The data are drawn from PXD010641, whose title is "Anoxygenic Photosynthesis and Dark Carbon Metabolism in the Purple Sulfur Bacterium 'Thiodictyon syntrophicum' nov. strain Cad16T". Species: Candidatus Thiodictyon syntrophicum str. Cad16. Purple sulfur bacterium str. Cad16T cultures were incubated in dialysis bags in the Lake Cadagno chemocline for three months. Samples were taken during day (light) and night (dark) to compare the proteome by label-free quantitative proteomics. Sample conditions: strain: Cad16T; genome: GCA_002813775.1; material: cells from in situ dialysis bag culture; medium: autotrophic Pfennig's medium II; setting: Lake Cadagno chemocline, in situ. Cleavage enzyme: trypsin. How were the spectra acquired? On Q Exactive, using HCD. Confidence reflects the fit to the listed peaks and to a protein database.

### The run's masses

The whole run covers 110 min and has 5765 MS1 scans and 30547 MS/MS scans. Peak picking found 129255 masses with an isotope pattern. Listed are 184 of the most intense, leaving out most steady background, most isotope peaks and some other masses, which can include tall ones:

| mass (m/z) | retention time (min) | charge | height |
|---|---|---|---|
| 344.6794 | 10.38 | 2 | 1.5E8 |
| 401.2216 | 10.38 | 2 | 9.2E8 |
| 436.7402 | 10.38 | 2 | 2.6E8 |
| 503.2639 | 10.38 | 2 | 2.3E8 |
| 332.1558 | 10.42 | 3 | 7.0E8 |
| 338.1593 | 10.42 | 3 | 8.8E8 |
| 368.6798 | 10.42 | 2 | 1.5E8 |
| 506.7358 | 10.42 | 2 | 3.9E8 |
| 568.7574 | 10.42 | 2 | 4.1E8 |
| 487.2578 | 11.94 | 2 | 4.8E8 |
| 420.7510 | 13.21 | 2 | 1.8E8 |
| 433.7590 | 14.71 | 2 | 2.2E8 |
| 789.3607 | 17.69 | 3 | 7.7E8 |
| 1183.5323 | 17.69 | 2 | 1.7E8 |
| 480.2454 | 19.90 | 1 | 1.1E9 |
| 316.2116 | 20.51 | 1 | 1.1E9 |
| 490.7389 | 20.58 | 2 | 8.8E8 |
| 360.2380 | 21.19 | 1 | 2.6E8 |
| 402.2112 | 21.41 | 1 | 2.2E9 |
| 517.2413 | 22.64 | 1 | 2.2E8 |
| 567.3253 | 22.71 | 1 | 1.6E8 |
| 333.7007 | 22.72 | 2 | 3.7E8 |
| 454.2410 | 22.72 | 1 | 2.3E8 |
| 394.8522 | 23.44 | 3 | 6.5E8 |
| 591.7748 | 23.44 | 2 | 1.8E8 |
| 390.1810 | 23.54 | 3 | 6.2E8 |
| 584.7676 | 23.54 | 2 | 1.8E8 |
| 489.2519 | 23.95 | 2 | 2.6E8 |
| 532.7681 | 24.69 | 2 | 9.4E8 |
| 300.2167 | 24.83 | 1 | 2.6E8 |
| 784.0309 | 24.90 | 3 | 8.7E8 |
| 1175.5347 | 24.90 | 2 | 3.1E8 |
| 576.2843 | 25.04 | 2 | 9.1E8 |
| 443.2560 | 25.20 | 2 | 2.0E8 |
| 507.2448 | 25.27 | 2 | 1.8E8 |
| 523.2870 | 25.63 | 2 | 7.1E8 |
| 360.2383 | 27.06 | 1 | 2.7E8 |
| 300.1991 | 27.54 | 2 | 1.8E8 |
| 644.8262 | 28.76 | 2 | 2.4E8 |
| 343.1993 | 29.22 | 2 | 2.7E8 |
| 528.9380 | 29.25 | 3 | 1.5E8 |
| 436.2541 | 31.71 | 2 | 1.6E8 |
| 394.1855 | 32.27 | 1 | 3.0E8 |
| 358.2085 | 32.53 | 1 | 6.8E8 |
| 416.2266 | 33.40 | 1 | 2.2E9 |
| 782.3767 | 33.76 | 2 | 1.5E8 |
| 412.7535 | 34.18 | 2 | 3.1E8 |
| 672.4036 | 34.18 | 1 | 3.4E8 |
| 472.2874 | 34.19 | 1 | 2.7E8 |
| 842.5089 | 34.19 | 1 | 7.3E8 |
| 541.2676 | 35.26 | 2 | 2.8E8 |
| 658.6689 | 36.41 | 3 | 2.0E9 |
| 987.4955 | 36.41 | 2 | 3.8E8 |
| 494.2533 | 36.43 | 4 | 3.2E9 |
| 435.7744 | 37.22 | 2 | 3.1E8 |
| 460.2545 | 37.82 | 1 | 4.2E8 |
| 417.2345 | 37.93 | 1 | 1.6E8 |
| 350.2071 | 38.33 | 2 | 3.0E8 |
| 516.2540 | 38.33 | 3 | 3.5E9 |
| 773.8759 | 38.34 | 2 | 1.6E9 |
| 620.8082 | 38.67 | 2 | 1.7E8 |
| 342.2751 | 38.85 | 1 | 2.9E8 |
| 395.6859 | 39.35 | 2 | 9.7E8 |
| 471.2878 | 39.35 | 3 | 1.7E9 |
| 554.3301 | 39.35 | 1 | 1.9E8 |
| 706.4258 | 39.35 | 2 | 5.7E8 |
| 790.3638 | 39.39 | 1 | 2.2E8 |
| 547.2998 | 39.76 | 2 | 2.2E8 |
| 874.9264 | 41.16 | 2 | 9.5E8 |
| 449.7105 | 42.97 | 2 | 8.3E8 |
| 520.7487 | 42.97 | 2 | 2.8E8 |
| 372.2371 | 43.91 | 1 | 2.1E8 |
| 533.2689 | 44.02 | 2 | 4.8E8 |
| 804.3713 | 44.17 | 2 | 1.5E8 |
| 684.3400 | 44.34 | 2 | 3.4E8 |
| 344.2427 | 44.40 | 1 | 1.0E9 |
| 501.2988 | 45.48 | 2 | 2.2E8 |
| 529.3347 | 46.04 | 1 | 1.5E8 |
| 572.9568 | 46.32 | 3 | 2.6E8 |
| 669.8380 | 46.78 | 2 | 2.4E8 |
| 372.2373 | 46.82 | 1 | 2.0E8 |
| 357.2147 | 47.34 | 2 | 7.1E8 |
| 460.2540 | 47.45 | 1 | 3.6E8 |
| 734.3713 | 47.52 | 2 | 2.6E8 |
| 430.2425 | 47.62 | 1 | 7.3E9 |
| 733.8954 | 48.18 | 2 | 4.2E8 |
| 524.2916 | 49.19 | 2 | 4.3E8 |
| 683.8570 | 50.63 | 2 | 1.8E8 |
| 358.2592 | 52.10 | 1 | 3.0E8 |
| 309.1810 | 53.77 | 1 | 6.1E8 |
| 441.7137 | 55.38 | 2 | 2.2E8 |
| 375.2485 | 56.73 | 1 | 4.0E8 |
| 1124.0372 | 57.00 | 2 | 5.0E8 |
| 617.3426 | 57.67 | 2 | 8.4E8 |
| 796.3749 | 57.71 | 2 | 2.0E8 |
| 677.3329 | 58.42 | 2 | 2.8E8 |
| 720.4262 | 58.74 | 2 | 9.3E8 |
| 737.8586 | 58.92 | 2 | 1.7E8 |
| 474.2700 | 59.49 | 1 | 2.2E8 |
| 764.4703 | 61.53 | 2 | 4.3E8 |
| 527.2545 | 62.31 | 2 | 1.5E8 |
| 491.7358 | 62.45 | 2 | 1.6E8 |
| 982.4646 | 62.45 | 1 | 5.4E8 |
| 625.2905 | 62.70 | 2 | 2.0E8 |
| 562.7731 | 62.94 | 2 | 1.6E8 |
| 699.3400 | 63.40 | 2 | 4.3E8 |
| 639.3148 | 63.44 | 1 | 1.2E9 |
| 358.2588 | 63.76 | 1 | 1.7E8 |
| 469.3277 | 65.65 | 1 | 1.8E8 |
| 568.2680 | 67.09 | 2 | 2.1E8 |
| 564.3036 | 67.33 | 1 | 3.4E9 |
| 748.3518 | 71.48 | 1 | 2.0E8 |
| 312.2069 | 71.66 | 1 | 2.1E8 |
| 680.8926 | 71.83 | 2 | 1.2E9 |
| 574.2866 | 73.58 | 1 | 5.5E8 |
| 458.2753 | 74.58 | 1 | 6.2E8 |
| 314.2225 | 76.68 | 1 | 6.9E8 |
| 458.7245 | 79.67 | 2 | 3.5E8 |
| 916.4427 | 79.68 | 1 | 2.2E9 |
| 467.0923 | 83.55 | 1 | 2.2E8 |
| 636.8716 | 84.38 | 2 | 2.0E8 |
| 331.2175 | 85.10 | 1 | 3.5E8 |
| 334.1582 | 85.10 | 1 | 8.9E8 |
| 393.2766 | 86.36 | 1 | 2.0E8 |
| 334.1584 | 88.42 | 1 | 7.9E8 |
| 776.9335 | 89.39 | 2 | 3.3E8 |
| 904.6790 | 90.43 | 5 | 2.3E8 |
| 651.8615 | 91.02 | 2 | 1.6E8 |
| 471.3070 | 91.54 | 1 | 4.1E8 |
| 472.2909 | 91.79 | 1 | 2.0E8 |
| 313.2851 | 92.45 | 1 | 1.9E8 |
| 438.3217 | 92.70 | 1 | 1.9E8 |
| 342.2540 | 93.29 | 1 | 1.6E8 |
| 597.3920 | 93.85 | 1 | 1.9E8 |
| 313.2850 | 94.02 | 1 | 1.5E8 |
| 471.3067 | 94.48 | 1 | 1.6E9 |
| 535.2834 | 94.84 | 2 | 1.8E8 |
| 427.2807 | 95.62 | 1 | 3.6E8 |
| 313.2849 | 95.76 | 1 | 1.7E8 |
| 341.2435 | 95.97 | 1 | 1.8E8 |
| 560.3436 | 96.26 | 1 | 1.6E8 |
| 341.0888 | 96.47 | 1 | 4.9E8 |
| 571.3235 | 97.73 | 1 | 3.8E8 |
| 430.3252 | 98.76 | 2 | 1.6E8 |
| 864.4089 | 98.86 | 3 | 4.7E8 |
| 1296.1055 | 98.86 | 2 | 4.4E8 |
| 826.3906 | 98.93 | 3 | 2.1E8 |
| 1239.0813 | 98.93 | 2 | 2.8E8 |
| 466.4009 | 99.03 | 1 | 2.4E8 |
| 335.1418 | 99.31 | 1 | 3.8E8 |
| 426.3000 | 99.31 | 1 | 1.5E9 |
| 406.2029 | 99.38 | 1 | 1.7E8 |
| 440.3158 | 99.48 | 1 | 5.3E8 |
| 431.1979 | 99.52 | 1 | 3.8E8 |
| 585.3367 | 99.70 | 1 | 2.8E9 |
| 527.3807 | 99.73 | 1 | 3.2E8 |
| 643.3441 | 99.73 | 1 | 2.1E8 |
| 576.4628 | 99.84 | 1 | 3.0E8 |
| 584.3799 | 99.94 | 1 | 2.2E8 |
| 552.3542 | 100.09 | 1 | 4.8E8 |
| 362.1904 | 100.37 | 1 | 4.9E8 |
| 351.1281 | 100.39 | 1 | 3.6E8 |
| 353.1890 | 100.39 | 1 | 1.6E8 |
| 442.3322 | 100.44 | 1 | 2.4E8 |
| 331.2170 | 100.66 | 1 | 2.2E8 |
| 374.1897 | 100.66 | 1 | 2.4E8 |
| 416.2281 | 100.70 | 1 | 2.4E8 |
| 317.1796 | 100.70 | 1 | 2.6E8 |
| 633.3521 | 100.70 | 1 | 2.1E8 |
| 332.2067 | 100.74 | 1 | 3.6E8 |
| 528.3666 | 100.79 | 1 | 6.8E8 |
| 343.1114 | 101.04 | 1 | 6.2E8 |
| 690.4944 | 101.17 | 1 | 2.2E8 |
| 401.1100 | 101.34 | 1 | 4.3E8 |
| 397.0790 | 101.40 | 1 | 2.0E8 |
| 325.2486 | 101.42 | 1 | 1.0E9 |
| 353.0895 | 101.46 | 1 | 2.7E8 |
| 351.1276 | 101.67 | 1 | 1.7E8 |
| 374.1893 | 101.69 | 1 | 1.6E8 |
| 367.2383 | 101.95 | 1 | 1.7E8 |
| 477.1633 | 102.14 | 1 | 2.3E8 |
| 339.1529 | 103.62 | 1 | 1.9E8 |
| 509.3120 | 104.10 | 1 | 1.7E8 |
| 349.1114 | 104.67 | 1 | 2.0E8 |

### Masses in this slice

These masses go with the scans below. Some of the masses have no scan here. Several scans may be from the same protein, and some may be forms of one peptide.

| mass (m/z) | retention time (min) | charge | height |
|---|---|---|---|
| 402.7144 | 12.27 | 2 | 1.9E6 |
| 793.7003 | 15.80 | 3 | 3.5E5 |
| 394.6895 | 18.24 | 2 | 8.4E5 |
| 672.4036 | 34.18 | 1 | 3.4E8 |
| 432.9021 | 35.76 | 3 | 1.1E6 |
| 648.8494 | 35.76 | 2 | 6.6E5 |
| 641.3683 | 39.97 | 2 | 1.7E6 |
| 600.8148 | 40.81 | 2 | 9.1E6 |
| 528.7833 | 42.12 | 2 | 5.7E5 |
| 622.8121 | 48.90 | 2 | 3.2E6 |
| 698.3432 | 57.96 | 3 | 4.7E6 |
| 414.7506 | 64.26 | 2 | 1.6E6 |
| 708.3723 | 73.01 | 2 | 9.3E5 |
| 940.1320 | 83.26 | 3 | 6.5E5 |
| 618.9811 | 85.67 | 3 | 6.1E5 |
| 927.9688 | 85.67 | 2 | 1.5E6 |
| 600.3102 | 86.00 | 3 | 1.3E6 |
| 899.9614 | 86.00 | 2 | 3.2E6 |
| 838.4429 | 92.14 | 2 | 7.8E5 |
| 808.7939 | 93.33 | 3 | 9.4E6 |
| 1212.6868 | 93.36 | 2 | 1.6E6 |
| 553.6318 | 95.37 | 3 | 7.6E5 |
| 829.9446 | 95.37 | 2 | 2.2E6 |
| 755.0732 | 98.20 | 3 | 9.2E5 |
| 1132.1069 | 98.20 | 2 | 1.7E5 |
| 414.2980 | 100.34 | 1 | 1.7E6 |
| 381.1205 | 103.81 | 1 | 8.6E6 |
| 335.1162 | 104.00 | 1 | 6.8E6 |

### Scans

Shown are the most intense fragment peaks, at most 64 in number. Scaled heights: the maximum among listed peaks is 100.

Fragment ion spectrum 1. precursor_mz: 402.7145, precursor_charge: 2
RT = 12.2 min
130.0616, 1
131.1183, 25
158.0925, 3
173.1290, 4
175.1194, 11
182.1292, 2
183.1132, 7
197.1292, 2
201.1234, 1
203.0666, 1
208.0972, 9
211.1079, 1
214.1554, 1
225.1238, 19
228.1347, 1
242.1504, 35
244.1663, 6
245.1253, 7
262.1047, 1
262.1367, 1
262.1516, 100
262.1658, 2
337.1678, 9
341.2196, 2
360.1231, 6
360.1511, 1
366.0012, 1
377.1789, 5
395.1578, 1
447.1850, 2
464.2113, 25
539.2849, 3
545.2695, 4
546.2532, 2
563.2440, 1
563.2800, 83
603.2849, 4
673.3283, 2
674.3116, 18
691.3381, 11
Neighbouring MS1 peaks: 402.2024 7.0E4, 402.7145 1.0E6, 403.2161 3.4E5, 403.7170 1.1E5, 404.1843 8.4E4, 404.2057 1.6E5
Top candidate: LQVSDSR, 0.99
Assigned peaks:
ion	m/z
y1	175.1194
y2	262.1516
y3	377.1789
y4	464.2113
y5	563.2800
y6	691.3381
b2	242.1504
b3	341.2196
y1-NH3	158.0925
y2-NH3	245.1253
y3-NH3	360.1511
y4-NH3	447.1850
y5-H2O	545.2695
y5-NH3	546.2532
y6-H2O	673.3283
y6-NH3	674.3116
y6-H2O++	337.1678
b2-NH3	225.1238
a2	214.1554
int. SD	203.0666
int. QV	228.1347

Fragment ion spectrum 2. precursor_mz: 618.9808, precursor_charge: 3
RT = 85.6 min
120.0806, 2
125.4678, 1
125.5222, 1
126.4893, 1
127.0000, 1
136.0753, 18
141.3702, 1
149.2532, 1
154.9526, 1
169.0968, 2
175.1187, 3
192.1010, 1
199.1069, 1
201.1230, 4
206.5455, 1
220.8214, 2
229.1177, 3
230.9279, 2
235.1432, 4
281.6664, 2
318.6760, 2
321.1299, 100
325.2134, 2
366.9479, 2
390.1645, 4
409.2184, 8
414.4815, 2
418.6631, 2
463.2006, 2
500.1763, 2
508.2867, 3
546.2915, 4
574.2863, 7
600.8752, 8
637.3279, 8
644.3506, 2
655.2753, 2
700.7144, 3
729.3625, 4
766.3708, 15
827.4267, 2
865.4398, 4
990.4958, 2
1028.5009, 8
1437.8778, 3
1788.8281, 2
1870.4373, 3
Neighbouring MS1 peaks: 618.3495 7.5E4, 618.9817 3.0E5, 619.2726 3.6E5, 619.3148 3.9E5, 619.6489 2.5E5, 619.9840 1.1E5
Top candidate: PEYLAPGVYVEEVSFR, 0.99
Assigned peaks:
ion	m/z
y1	175.1187
y3	409.2184
y4	508.2867
y5	637.3279
y6	766.3708
y7	865.4398
y8	1028.5009
b3	390.1645
b5	574.2863
b8	827.4267
b9	990.4958
a2	199.1069
a5	546.2915
immonium F	120.0806
immonium Y	136.0753

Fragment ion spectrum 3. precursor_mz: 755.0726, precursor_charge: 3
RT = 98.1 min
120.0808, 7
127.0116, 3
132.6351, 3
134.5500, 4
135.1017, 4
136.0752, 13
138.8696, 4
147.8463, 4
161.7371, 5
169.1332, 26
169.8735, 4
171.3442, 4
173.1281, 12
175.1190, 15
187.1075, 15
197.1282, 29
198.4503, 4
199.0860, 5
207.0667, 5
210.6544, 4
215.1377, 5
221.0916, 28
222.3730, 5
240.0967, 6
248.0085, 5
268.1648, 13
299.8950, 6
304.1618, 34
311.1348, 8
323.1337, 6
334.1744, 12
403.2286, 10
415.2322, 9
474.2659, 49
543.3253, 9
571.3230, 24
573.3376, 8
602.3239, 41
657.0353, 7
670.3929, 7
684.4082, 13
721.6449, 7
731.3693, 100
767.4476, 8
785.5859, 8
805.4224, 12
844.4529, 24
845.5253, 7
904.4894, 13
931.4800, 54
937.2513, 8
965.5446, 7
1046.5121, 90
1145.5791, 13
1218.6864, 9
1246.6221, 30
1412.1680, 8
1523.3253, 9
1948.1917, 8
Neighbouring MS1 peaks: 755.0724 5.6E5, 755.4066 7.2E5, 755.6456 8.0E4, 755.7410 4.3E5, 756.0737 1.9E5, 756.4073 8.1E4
Top candidate: YGLPVAFGVLTVDSIEQAVER, 0.99
Assigned peaks:
ion	m/z
y1	175.1190
y2	304.1618
y3	403.2286
y4	474.2659
y5	602.3239
y6	731.3693
y7	844.4529
y8	931.4800
y9	1046.5121
y10	1145.5791
y11	1246.6221
b2	221.0916
b3	334.1744
b8	805.4224
b9	904.4894
int. PV-CO	169.1332
int. PV	197.1282
int. LT	215.1377
int. GLP	268.1648
int. PVAF	415.2322
int. PVAFGV	571.3230
immonium F	120.0808
immonium Y	136.0752

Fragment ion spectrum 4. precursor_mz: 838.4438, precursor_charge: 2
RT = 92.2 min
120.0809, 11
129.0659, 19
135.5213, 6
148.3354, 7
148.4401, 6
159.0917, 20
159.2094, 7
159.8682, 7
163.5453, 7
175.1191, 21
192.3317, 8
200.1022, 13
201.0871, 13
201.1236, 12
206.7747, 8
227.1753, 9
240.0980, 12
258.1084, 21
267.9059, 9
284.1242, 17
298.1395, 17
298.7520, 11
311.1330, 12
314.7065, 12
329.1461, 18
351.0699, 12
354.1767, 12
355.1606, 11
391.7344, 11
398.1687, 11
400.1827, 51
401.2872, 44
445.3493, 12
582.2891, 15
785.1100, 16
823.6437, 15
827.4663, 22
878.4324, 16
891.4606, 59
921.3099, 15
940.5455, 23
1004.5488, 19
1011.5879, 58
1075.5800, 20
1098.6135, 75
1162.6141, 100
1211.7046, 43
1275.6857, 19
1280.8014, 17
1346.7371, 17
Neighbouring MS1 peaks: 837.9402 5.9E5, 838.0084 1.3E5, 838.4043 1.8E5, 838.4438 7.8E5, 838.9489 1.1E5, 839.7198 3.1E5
Top candidate: GAEAALSALEM[Oxidation]VDLLR as its M+1 isotope, 0.99
Assigned peaks:
ion	m/z
y1	175.1191
y3	401.2872
y7	891.4606
y8	1004.5488
y9	1075.5800
y10	1162.6141
y12	1346.7371
b2	129.0659
b3	258.1084
b4	329.1461
b5	400.1827
y7-CH4SO	827.4663
y8-CH4SO	940.5455
y9-CH4SO	1011.5879
y10-CH4SO	1098.6135
y11-CH4SO	1211.7046
b3-H2O	240.0980
b4-H2O	311.1330
b7-H2O	582.2891
int. AE	201.0871
int. LS	201.1236
int. LL	227.1753

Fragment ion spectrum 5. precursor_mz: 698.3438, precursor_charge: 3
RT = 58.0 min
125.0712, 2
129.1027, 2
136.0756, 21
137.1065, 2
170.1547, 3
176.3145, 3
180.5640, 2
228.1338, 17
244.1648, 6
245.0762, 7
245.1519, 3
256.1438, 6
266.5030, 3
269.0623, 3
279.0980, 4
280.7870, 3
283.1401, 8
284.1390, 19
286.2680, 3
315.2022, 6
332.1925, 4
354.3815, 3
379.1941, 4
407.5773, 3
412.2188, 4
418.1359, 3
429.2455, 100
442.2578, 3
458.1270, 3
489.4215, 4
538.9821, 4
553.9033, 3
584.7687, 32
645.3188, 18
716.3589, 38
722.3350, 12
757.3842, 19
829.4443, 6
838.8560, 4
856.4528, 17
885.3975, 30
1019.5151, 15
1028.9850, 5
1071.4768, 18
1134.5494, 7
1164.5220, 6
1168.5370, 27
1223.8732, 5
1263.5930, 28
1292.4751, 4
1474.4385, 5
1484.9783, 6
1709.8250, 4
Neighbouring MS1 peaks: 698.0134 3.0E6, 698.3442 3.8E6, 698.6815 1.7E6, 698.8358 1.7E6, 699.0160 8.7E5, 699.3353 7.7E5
Top candidate: VSADRIDVYDELATDPGQK as its M+1 isotope, 0.99
Assigned peaks:
ion	m/z
y3	332.1925
y4	429.2455
y6	645.3188
y7	716.3589
y8	829.4443
b7	757.3842
b7++	379.1941
b8	856.4528
b9	1019.5151
b10	1134.5494
b11	1263.5930
y1-H2O	129.1027
y4-NH3	412.2188
int. DE	245.0762
int. YD	279.0980
int. PGQ	283.1401
immonium Y	136.0756

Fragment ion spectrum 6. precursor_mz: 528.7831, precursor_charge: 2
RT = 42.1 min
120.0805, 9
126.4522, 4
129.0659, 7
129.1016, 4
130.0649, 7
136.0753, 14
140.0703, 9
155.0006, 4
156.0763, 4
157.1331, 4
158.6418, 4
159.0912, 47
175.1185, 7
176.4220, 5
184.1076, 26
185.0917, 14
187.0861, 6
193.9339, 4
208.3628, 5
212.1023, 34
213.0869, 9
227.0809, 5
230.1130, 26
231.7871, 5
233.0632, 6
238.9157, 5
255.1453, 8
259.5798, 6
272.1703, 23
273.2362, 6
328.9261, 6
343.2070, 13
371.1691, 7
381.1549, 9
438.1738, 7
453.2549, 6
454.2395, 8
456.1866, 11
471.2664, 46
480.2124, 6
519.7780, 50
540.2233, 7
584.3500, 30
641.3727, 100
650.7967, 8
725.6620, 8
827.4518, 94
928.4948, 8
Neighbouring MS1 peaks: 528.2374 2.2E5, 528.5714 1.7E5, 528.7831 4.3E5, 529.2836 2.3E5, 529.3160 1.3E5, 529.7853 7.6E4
Top candidate: QTWGIQAPR, 0.99
Assigned peaks:
ion	m/z
y1	175.1185
y2	272.1703
y3	343.2070
y4	471.2664
y5	584.3500
y6	641.3727
y7	827.4518
y8	928.4948
b2	230.1130
y2-NH3	255.1453
y4-H2O	453.2549
y4-NH3	454.2395
b2-H2O	212.1023
b2-NH3	213.0869
b4-NH3	456.1866
precursor-H2O++	519.7780
immonium W	159.0912

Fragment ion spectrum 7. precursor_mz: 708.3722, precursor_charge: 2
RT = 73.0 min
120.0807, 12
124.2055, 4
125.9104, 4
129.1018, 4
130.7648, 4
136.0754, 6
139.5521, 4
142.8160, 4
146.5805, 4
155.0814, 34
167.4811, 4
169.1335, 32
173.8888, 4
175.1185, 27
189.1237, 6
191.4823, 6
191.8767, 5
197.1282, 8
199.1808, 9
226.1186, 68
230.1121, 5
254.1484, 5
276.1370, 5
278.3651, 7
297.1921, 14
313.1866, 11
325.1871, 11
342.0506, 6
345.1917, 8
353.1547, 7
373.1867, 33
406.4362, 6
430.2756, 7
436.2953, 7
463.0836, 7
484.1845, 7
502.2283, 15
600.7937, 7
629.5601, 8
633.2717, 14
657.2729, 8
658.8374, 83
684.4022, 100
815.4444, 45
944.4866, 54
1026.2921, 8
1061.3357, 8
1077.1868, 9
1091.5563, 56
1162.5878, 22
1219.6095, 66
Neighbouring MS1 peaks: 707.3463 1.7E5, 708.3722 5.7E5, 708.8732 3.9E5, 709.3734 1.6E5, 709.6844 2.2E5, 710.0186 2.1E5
Top candidate: VPGAFEMPVAIER, 0.99
Assigned peaks:
ion	m/z
y1	175.1185
y6	684.4022
y7	815.4444
y8	944.4866
y9	1091.5563
y10	1162.5878
y11	1219.6095
y12++	658.8374
b2	197.1282
b3	254.1484
b4	325.1871
a2	169.1335
a4	297.1921
int. PG	155.0814
int. PGA	226.1186
int. PGAF	373.1867
int. PGAFE	502.2283
int. PGAFEM	633.2717
immonium F	120.0807

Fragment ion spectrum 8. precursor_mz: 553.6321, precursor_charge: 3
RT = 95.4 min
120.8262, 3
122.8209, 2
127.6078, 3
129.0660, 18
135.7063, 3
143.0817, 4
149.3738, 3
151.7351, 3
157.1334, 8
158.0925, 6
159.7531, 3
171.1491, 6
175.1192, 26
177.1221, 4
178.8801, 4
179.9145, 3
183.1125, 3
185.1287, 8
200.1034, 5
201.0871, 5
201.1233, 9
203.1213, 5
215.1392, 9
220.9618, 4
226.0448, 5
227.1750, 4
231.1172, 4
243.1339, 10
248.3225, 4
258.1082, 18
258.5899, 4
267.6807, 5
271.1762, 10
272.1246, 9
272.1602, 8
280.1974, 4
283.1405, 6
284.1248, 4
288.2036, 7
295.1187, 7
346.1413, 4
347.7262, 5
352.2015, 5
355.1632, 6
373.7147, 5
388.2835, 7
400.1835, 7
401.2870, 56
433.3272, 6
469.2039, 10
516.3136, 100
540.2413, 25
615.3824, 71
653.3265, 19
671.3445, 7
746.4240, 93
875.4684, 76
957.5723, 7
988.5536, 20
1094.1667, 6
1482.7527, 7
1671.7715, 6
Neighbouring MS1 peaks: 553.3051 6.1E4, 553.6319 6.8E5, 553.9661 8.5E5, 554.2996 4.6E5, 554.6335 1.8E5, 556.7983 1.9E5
Top candidate: GAEAALSALEMVDLLR, 0.99
Assigned peaks:
ion	m/z
y1	175.1192
y2	288.2036
y3	401.2870
y4	516.3136
y5	615.3824
y6	746.4240
y6++	373.7147
y7	875.4684
y8	988.5536
b2	129.0660
b3	258.1082
b5	400.1835
y1-NH3	158.0925
y2-NH3	271.1762
b8-H2O	653.3265
int. AA	143.0817
int. AL-CO	157.1334
int. LS-H2O	183.1125
int. AL	185.1287
int. AE	201.0871
int. LS	201.1233
int. MV-CO	203.1213
int. LE-CO	215.1392
int. LL	227.1750
int. MV	231.1172
int. LE	243.1339
int. AEA	272.1246
int. ALS	272.1602
int. MVD	346.1413

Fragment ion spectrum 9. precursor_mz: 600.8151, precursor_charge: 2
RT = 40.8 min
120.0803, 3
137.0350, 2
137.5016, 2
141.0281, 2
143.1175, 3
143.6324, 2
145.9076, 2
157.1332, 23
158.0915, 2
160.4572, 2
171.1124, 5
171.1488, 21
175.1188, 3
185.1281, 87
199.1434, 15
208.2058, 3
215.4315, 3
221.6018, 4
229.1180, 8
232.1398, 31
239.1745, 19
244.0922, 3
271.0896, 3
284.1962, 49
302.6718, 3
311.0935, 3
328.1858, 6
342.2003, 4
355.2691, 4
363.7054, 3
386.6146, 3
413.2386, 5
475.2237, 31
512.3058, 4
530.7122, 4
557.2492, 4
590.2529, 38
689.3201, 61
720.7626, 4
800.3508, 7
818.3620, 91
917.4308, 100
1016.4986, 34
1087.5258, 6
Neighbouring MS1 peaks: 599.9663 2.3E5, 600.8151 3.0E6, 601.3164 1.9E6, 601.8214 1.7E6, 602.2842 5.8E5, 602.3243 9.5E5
Top candidate: LAVVEVDQDGR, 0.99
Assigned peaks:
ion	m/z
y1	175.1188
y2	232.1398
y4	475.2237
y5	590.2529
y6	689.3201
y7	818.3620
y8	917.4308
y9	1016.4986
y10	1087.5258
b2	185.1281
b3	284.1962
b5	512.3058
y1-NH3	158.0915
y7-H2O	800.3508
a2	157.1332
int. AV-CO	143.1175
int. AV	171.1124
int. VV-CO	171.1488
int. VV	199.1434
int. VE	229.1180
int. DQ	244.0922
int. VVE	328.1858

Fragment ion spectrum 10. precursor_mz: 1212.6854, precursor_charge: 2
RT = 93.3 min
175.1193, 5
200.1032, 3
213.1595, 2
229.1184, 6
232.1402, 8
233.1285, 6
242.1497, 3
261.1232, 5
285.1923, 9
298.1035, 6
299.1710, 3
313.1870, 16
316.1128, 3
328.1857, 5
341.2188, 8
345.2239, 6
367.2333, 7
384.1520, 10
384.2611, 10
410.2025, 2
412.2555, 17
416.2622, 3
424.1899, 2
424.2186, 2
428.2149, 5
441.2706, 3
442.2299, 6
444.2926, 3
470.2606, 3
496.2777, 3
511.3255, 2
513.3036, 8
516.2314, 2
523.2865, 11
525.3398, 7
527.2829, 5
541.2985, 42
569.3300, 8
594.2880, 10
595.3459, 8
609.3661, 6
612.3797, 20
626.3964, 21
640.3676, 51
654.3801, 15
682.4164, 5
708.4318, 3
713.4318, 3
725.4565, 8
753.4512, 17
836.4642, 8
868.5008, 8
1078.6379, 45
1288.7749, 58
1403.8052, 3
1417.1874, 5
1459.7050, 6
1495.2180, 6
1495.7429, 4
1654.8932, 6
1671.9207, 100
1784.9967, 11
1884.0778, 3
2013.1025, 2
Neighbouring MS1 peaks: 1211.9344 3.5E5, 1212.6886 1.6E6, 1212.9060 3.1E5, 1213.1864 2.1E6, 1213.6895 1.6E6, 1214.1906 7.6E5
Top candidate: AGALVEVIPNGDPIPLGNAPLALGR, 0.99
Assigned peaks:
ion	m/z
y1	175.1193
y2	232.1402
y3	345.2239
y4	416.2622
y6	626.3964
y9	868.5008
y11	1078.6379
y13	1288.7749
y14	1403.8052
y17	1671.9207
y17++	836.4642
y18	1784.9967
y19	1884.0778
y20	2013.1025
b3	200.1032
b4	313.1870
b5	412.2555
b6	541.2985
b7	640.3676
b8	753.4512
y17-NH3	1654.8932
b6-H2O	523.2865
a4	285.1923
a5	384.2611
a6	513.3036
a8	725.4565
int. LV	213.1595
int. VE	229.1184
int. GAL	242.1497
int. VEV	328.1857
int. GALV	341.2188
int. PNGD	384.1520
int. LVEV	441.2706
int. PNGDPI	594.2880

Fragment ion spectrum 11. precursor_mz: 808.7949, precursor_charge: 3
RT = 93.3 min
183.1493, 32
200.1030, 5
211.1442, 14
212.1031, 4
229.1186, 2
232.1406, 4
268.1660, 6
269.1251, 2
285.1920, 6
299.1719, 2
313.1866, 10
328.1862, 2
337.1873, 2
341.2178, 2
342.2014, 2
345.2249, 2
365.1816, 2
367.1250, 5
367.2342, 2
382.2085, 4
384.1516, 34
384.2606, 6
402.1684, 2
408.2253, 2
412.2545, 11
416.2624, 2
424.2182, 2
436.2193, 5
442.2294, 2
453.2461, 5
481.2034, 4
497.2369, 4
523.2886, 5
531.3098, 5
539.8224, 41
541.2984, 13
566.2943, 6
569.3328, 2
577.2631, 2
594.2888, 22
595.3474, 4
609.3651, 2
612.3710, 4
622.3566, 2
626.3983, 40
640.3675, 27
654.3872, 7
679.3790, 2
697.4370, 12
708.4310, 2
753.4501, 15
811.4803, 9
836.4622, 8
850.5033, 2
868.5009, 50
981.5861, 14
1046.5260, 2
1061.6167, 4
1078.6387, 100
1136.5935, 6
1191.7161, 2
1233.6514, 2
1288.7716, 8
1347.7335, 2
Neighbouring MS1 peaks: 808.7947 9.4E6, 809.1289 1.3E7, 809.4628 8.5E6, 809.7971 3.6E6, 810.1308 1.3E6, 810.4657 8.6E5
The same neutral mass as scan 10, at another charge and at about the same time. The peaks in common include that scan's y2, y3, y4, y6, y9, y11, y13 and y17++.
Top candidate: AGALVEVIPNGDPIPLGNAPLALGR, 0.99
Assigned peaks:
ion	m/z
y2	232.1406
y3	345.2249
y4	416.2624
y6	626.3983
y7	697.4370
y8	811.4803
y9	868.5009
y10	981.5861
y11	1078.6387
y11++	539.8224
y12	1191.7161
y13	1288.7716
y17++	836.4622
b3	200.1030
b4	313.1866
b5	412.2545
b6	541.2984
b7	640.3675
b8	753.4501
b9	850.5033
b12	1136.5935
b13	1233.6514
y11-NH3	1061.6167
y11-NH3++	531.3098
b6-H2O	523.2886
b7-H2O	622.3566
a4	285.1920
a5	384.2606
a7	612.3710
int. IP-CO	183.1493
int. IP	211.1442
int. PN	212.1031
int. VE	229.1186
int. PLG	268.1660
int. PNG	269.1251
int. VEV	328.1862
int. GALV	341.2178
int. LVE	342.2014
int. IPNG	382.2085
int. PNGD	384.1516
int. PLGNA	453.2461
int. PNGDP	481.2034
int. PNGDPI	594.2888

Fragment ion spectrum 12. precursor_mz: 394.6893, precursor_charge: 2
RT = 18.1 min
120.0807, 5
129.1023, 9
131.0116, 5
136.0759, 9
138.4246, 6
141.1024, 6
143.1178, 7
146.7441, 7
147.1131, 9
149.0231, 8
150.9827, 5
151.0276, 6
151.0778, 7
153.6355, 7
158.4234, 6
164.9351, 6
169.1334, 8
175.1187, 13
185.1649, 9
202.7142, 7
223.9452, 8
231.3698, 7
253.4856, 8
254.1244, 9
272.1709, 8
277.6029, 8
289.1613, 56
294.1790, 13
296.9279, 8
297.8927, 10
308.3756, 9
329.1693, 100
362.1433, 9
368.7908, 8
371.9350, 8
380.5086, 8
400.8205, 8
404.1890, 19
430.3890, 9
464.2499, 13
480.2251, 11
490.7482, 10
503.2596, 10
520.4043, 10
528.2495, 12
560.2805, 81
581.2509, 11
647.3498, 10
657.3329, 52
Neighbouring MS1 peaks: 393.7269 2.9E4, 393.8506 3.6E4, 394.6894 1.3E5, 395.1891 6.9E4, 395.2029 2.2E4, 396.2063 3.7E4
Top candidate: MPGVDGGR, 0.99
Assigned peaks:
ion	m/z
y1	175.1187
y3	289.1613
y4	404.1890
y5	503.2596
y6	560.2805
y7	657.3329
y7++	329.1693

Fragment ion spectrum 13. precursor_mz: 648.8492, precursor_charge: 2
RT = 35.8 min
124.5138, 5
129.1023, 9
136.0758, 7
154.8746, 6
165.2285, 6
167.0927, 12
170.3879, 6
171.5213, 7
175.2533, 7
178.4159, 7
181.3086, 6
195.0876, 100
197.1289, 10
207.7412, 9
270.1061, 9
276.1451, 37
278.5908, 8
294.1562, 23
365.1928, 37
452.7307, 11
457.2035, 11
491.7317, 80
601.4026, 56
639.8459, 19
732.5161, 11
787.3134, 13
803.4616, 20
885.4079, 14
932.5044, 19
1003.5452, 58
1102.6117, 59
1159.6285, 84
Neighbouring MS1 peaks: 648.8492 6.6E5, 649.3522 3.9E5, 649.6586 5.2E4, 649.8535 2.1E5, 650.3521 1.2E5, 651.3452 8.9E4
Top candidate: HGVAESDLTIVR, 0.99
Assigned peaks:
ion	m/z
y5	601.4026
y7	803.4616
y8	932.5044
y9	1003.5452
y10	1102.6117
y11	1159.6285
b2	195.0876
b3	294.1562
b4	365.1928
b3-H2O	276.1451
a2	167.0927
precursor-H2O++	639.8459

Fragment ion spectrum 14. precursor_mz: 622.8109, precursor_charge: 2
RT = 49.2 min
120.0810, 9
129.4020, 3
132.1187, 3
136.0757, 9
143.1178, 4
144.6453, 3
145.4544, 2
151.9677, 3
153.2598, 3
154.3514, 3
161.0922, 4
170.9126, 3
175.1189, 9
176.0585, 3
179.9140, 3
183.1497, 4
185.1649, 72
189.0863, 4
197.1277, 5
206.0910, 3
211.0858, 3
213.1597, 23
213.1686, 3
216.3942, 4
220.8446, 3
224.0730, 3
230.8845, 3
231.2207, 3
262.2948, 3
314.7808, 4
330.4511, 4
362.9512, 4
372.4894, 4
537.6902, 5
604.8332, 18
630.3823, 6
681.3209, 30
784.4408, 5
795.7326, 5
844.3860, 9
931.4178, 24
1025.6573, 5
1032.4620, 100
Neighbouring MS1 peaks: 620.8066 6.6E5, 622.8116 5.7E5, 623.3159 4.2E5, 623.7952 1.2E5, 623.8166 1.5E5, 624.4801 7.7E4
Top candidate: LVTSYTEFER, 0.99
Assigned peaks:
ion	m/z
y1	175.1189
y5	681.3209
y6	844.3860
y7	931.4178
y8	1032.4620
b2	213.1597
a2	185.1649
int. TS-CO	161.0922
int. TS	189.0863
immonium F	120.0810
immonium Y	136.0757

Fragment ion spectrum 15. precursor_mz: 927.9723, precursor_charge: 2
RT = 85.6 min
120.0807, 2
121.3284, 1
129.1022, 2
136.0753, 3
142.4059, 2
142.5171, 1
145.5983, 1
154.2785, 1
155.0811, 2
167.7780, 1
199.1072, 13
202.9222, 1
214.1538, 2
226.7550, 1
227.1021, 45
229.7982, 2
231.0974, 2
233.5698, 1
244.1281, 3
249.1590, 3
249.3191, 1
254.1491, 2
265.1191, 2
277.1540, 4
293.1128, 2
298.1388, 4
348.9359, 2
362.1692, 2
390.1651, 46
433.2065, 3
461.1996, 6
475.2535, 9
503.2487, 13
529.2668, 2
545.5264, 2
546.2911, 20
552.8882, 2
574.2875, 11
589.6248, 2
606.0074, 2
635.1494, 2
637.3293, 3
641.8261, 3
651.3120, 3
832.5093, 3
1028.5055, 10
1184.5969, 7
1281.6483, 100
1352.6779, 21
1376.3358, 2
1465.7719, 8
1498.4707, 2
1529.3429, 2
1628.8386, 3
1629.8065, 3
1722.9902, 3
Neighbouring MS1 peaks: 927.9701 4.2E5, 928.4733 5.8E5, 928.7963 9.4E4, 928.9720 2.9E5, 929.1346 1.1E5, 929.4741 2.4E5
Same neutral mass as scan 2, in a different charge state and at about the same time. Recurring here: that scan's b3, b5, y5 and y8.
Top candidate: PEYLAPGVYVEEVSFR, 0.90
Assigned peaks:
ion	m/z
y5	637.3293
y8	1028.5055
y10	1184.5969
y11	1281.6483
y12	1352.6779
y13	1465.7719
y14	1628.8386
b2	227.1021
b3	390.1651
b4	503.2487
b5	574.2875
a2	199.1072
a3	362.1692
a4	475.2535
a5	546.2911
int. PG	155.0811
int. YL-CO	249.1590
int. PGV	254.1491
int. EY-CO	265.1191
int. YL	277.1540
int. EY	293.1128
immonium F	120.0807
immonium Y	136.0753

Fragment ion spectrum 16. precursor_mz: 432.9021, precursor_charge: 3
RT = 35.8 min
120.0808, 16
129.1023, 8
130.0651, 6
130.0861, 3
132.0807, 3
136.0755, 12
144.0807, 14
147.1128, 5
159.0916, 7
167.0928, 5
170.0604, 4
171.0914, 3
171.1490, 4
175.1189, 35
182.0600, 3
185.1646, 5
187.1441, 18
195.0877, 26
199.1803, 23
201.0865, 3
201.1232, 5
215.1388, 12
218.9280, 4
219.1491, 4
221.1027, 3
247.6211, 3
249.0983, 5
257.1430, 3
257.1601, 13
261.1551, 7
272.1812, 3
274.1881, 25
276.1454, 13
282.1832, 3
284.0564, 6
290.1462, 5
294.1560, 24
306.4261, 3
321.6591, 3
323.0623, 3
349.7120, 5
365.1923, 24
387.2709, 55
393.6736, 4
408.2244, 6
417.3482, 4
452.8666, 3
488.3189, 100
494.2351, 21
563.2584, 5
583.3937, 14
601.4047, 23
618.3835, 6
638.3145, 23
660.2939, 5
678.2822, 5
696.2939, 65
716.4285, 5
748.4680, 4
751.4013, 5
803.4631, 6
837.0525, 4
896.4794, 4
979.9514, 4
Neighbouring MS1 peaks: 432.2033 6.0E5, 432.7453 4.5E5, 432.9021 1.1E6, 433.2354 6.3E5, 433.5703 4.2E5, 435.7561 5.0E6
Same neutral mass as scan 13, in a different charge state and at about the same time. Recurring here: that scan's b2, b3, b4, y5 and y7.
Top candidate: HGVAESDLTIVR, 0.99
Assigned peaks:
ion	m/z
y1	175.1189
y2	274.1881
y3	387.2709
y4	488.3189
y5	601.4047
y6	716.4285
y7	803.4631
b2	195.0877
b3	294.1560
b4	365.1923
b5	494.2351
b5++	247.6211
b7	696.2939
y2-NH3	257.1601
y5-H2O	583.3937
y6-H2O++	349.7120
b3-H2O	276.1454
b6-H2O	563.2584
b7-H2O	678.2822
a2	167.0928
int. LT-CO	187.1441
int. AE	201.0865
int. LT	215.1388

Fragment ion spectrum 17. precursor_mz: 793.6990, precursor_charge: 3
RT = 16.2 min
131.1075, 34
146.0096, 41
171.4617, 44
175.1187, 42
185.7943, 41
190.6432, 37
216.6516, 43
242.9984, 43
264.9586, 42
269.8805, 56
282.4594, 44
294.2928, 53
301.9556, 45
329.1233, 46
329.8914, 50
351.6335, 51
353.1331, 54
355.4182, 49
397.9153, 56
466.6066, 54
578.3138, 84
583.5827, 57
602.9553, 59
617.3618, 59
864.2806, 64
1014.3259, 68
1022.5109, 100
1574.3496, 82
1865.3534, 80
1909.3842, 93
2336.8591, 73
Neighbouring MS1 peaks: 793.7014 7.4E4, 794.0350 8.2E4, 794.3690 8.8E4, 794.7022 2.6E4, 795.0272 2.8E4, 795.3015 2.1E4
Top candidate: no reliable match

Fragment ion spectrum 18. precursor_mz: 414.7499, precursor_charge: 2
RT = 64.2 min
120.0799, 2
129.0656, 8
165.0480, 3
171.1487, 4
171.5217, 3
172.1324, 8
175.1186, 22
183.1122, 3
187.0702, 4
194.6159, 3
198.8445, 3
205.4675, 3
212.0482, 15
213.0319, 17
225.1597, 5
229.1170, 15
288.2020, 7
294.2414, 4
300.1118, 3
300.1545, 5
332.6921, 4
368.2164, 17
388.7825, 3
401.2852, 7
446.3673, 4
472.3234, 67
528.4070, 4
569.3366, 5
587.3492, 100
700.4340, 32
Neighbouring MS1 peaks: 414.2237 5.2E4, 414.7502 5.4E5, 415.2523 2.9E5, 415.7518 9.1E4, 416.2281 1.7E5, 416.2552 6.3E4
Top candidate: GALDALLR, 0.99
Assigned peaks:
ion	m/z
y1	175.1186
y2	288.2020
y3	401.2852
y4	472.3234
y5	587.3492
y6	700.4340
b2	129.0656
y5-H2O	569.3366
int. DA	187.0702
int. LD	229.1170
int. ALD	300.1545

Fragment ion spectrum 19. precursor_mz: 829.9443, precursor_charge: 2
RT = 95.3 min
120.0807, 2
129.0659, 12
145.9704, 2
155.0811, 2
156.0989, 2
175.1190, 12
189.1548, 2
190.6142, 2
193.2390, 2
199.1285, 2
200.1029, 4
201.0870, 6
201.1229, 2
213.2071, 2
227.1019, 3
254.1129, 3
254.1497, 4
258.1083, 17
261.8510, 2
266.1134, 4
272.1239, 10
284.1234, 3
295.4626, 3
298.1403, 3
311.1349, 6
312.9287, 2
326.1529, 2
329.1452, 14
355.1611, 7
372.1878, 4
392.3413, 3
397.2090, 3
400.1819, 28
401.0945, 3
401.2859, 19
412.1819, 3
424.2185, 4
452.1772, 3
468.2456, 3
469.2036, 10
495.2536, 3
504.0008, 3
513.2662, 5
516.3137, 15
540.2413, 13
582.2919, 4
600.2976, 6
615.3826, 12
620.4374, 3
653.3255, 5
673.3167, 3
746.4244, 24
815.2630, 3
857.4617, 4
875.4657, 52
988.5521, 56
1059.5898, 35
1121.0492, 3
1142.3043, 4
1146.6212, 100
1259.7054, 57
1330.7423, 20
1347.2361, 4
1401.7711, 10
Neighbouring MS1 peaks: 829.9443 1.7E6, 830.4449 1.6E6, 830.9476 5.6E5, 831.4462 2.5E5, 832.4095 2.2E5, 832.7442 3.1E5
Same neutral mass as scan 8, at another charge and at about the same time. Recurring here: scan 8's b5, y1, y3, y4, y5, y6, y7 and y8.
Top candidate: GAEAALSALEMVDLLR, 0.99
Assigned peaks:
ion	m/z
y1	175.1190
y3	401.2859
y4	516.3137
y5	615.3826
y6	746.4244
y7	875.4657
y8	988.5521
y9	1059.5898
y10	1146.6212
y11	1259.7054
y12	1330.7423
y13	1401.7711
b2	129.0659
b3	258.1083
b4	329.1452
b5	400.1819
b6	513.2662
b7	600.2976
y7-H2O	857.4617
b4-H2O	311.1349
b6-H2O	495.2536
b7-H2O	582.2919
b8-H2O	653.3255
a5	372.1878
int. AE	201.0870
int. LS	201.1229
int. AEA-H2O	254.1129
int. AEA	272.1239

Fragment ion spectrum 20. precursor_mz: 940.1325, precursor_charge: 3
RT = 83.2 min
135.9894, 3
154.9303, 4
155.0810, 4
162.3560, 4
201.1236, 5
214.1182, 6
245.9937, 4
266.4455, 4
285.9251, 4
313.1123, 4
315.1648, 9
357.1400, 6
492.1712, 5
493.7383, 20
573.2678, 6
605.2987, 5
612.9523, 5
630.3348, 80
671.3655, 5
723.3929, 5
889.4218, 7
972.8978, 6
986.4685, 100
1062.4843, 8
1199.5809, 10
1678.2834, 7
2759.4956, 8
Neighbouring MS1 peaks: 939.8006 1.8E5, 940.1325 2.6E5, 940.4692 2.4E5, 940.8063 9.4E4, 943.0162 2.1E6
Top candidate: VFSANAVNDSGVASVTVNVPGSDPATWR as its M+1 isotope, 0.60
Assigned peaks:
ion	m/z
y5	630.3348
y8	889.4218
y9	986.4685
y9++	493.7383
y11	1199.5809
b11	1062.4843
b6-NH3	573.2678
int. PG	155.0810
int. VT	201.1236
int. VN	214.1182
int. TVN	315.1648
int. PGSD	357.1400

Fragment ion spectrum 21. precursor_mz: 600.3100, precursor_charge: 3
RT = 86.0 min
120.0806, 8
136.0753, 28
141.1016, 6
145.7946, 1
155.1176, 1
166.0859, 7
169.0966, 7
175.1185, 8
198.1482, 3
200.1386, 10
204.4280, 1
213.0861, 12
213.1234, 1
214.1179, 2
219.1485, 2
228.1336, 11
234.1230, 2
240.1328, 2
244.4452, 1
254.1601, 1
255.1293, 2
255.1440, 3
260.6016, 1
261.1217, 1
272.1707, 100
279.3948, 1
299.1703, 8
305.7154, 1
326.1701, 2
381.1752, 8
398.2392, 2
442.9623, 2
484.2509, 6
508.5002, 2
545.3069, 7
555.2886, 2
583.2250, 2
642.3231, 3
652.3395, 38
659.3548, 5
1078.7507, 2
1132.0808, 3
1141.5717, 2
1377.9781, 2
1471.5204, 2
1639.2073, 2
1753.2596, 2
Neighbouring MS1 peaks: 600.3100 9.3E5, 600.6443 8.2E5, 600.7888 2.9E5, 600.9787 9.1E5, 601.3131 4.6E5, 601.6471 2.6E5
Top candidate: NLAVNFPDLYPAPDPR, 0.98
Assigned peaks:
ion	m/z
y1	175.1185
y2	272.1707
y4	484.2509
y5	555.2886
y6	652.3395
b2	228.1336
b3	299.1703
b4	398.2392
b6	659.3548
y2-H2O	254.1601
y2-NH3	255.1440
b6-NH3	642.3231
a2	200.1386
int. PA-CO	141.1016
int. PA	169.0966
int. PD	213.0861
int. VN	214.1179
int. YP	261.1217
int. PDL	326.1701
int. PAPD	381.1752
immonium F	120.0806
immonium Y	136.0753

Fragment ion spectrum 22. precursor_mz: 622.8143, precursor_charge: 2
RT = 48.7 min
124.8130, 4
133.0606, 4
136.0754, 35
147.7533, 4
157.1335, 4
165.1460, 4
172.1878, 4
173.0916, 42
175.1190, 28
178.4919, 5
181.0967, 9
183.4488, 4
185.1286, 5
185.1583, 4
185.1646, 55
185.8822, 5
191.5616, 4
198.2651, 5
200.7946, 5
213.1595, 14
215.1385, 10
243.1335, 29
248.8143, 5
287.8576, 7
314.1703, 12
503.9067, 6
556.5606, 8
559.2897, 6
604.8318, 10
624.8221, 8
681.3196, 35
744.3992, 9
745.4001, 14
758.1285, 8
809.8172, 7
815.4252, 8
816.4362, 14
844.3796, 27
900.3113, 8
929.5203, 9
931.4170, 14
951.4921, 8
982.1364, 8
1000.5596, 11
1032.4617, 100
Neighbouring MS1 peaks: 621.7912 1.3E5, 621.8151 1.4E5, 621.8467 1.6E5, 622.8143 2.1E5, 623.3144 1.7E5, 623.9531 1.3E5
Same precursor as scan 14. Shared peaks include scan 14's b2, y1, y5, y6, y7 and y8.
Top candidate: LVTSYTEFER, 0.99
Assigned peaks:
ion	m/z
y1	175.1190
y5	681.3196
y6	844.3796
y7	931.4170
y8	1032.4617
b2	213.1595
a2	185.1646
immonium Y	136.0754

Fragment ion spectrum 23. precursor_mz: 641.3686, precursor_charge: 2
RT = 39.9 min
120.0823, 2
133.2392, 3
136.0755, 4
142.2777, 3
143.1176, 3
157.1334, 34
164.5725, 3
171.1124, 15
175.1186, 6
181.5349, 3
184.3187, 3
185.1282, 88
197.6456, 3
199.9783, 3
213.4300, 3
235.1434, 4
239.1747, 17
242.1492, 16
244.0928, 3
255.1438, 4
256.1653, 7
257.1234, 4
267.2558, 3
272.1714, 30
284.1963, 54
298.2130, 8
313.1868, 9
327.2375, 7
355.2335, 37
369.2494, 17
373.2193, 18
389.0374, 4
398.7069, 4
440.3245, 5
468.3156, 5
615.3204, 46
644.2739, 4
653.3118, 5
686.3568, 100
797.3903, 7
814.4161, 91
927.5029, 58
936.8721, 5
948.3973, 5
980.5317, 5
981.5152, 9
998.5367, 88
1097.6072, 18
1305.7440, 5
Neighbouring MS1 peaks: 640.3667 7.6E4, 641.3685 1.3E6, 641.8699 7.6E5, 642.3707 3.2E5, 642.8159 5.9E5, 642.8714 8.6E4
Top candidate: LAVALQANQTPR, 0.99
Assigned peaks:
ion	m/z
y1	175.1186
y2	272.1714
y3	373.2193
y5	615.3204
y6	686.3568
y7	814.4161
y8	927.5029
y9	998.5367
y10	1097.6072
b2	185.1282
b3	284.1963
b4	355.2335
b5	468.3156
y2-NH3	255.1438
y7-NH3	797.3903
y7-H2O++	398.7069
y9-H2O	980.5317
y9-NH3	981.5152
a2	157.1334
a4	327.2375
a5	440.3245
int. AV-CO	143.1176
int. AV	171.1124
int. LQ	242.1492
int. ALQ	313.1868

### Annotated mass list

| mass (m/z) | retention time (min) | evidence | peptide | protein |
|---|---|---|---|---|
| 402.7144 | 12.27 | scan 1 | LQVSDSR | Phage tail protein (A0A2K8U9E4) |
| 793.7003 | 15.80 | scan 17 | not assigned | - |
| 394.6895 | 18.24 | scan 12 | MPGVDGGR | Phage tail protein (A0A2K8U9E4) |
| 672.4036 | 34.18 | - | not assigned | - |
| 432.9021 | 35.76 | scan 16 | HGVAESDLTIVR | ribH |
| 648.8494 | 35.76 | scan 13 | HGVAESDLTIVR | ribH |
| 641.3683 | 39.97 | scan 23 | LAVALQANQTPR | Phage tail protein (A0A2K8U9E4) |
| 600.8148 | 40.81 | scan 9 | LAVVEVDQDGR | Phage tail protein (A0A2K8U9E4) |
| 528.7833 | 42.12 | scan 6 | QTWGIQAPR | Phage tail protein (A0A2K8U9E4) |
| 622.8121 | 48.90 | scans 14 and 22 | LVTSYTEFER | Phage tail protein (A0A2K8U9E4) |
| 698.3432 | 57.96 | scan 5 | VSADRIDVYDELATDPGQK as its M+1 isotope | Phage tail protein (A0A2K8U9E4) |
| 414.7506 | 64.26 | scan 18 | GALDALLR | ribH |
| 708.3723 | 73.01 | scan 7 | VPGAFEMPVAIER | ribH |
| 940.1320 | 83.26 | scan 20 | VFSANAVNDSGVASVTVNVPGSDPATWR as its M+1 isotope (uncertain) | Phage tail protein (A0A2K8U9E4), if the peptide is right |
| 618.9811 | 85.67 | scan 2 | PEYLAPGVYVEEVSFR | Phage tail protein (A0A2K8U9E4) |
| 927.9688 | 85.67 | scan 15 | PEYLAPGVYVEEVSFR | Phage tail protein (A0A2K8U9E4) |
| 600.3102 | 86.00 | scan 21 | NLAVNFPDLYPAPDPR | Phage tail protein (A0A2K8U9E4) |
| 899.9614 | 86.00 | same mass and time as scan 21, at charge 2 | NLAVNFPDLYPAPDPR | Phage tail protein (A0A2K8U9E4) |
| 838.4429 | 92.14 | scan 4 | GAEAALSALEM[Oxidation]VDLLR as its M+1 isotope | ribH |
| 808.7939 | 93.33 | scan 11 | AGALVEVIPNGDPIPLGNAPLALGR | Phage tail protein (A0A2K8U9E4) |
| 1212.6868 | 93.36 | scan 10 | AGALVEVIPNGDPIPLGNAPLALGR | Phage tail protein (A0A2K8U9E4) |
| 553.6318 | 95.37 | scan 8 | GAEAALSALEMVDLLR | ribH |
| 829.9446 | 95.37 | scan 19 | GAEAALSALEMVDLLR | ribH |
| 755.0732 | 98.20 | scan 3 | YGLPVAFGVLTVDSIEQAVER | ribH |
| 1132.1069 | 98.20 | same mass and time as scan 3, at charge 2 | YGLPVAFGVLTVDSIEQAVER | ribH |
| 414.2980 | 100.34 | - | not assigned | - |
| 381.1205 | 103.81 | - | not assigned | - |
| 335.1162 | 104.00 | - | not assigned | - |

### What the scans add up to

- Scans 1, 2, 5, 6, 9, 10, 11, 12, 14, 15, 21, 22 and 23: 10 peptides of Phage tail protein (THSYN_15330, A0A2K8U9E4, Candidatus Thiodictyon). These scans cover residues 2-17, 53-62, 70-76, 150-174, 177-212, 241-259, 301-312 and 321-328 of its 630 residues. Scan 20 may belong here too.
- Scans 3, 4, 7, 8, 13, 16, 18 and 19: 5 peptides of 6,7-dimethyl-8-ribityllumazine synthase (ribH, A0A2K8UEQ9, Candidatus Thiodictyon). These scans cover residues 35-67, 109-129 and 138-153 of its 156 residues.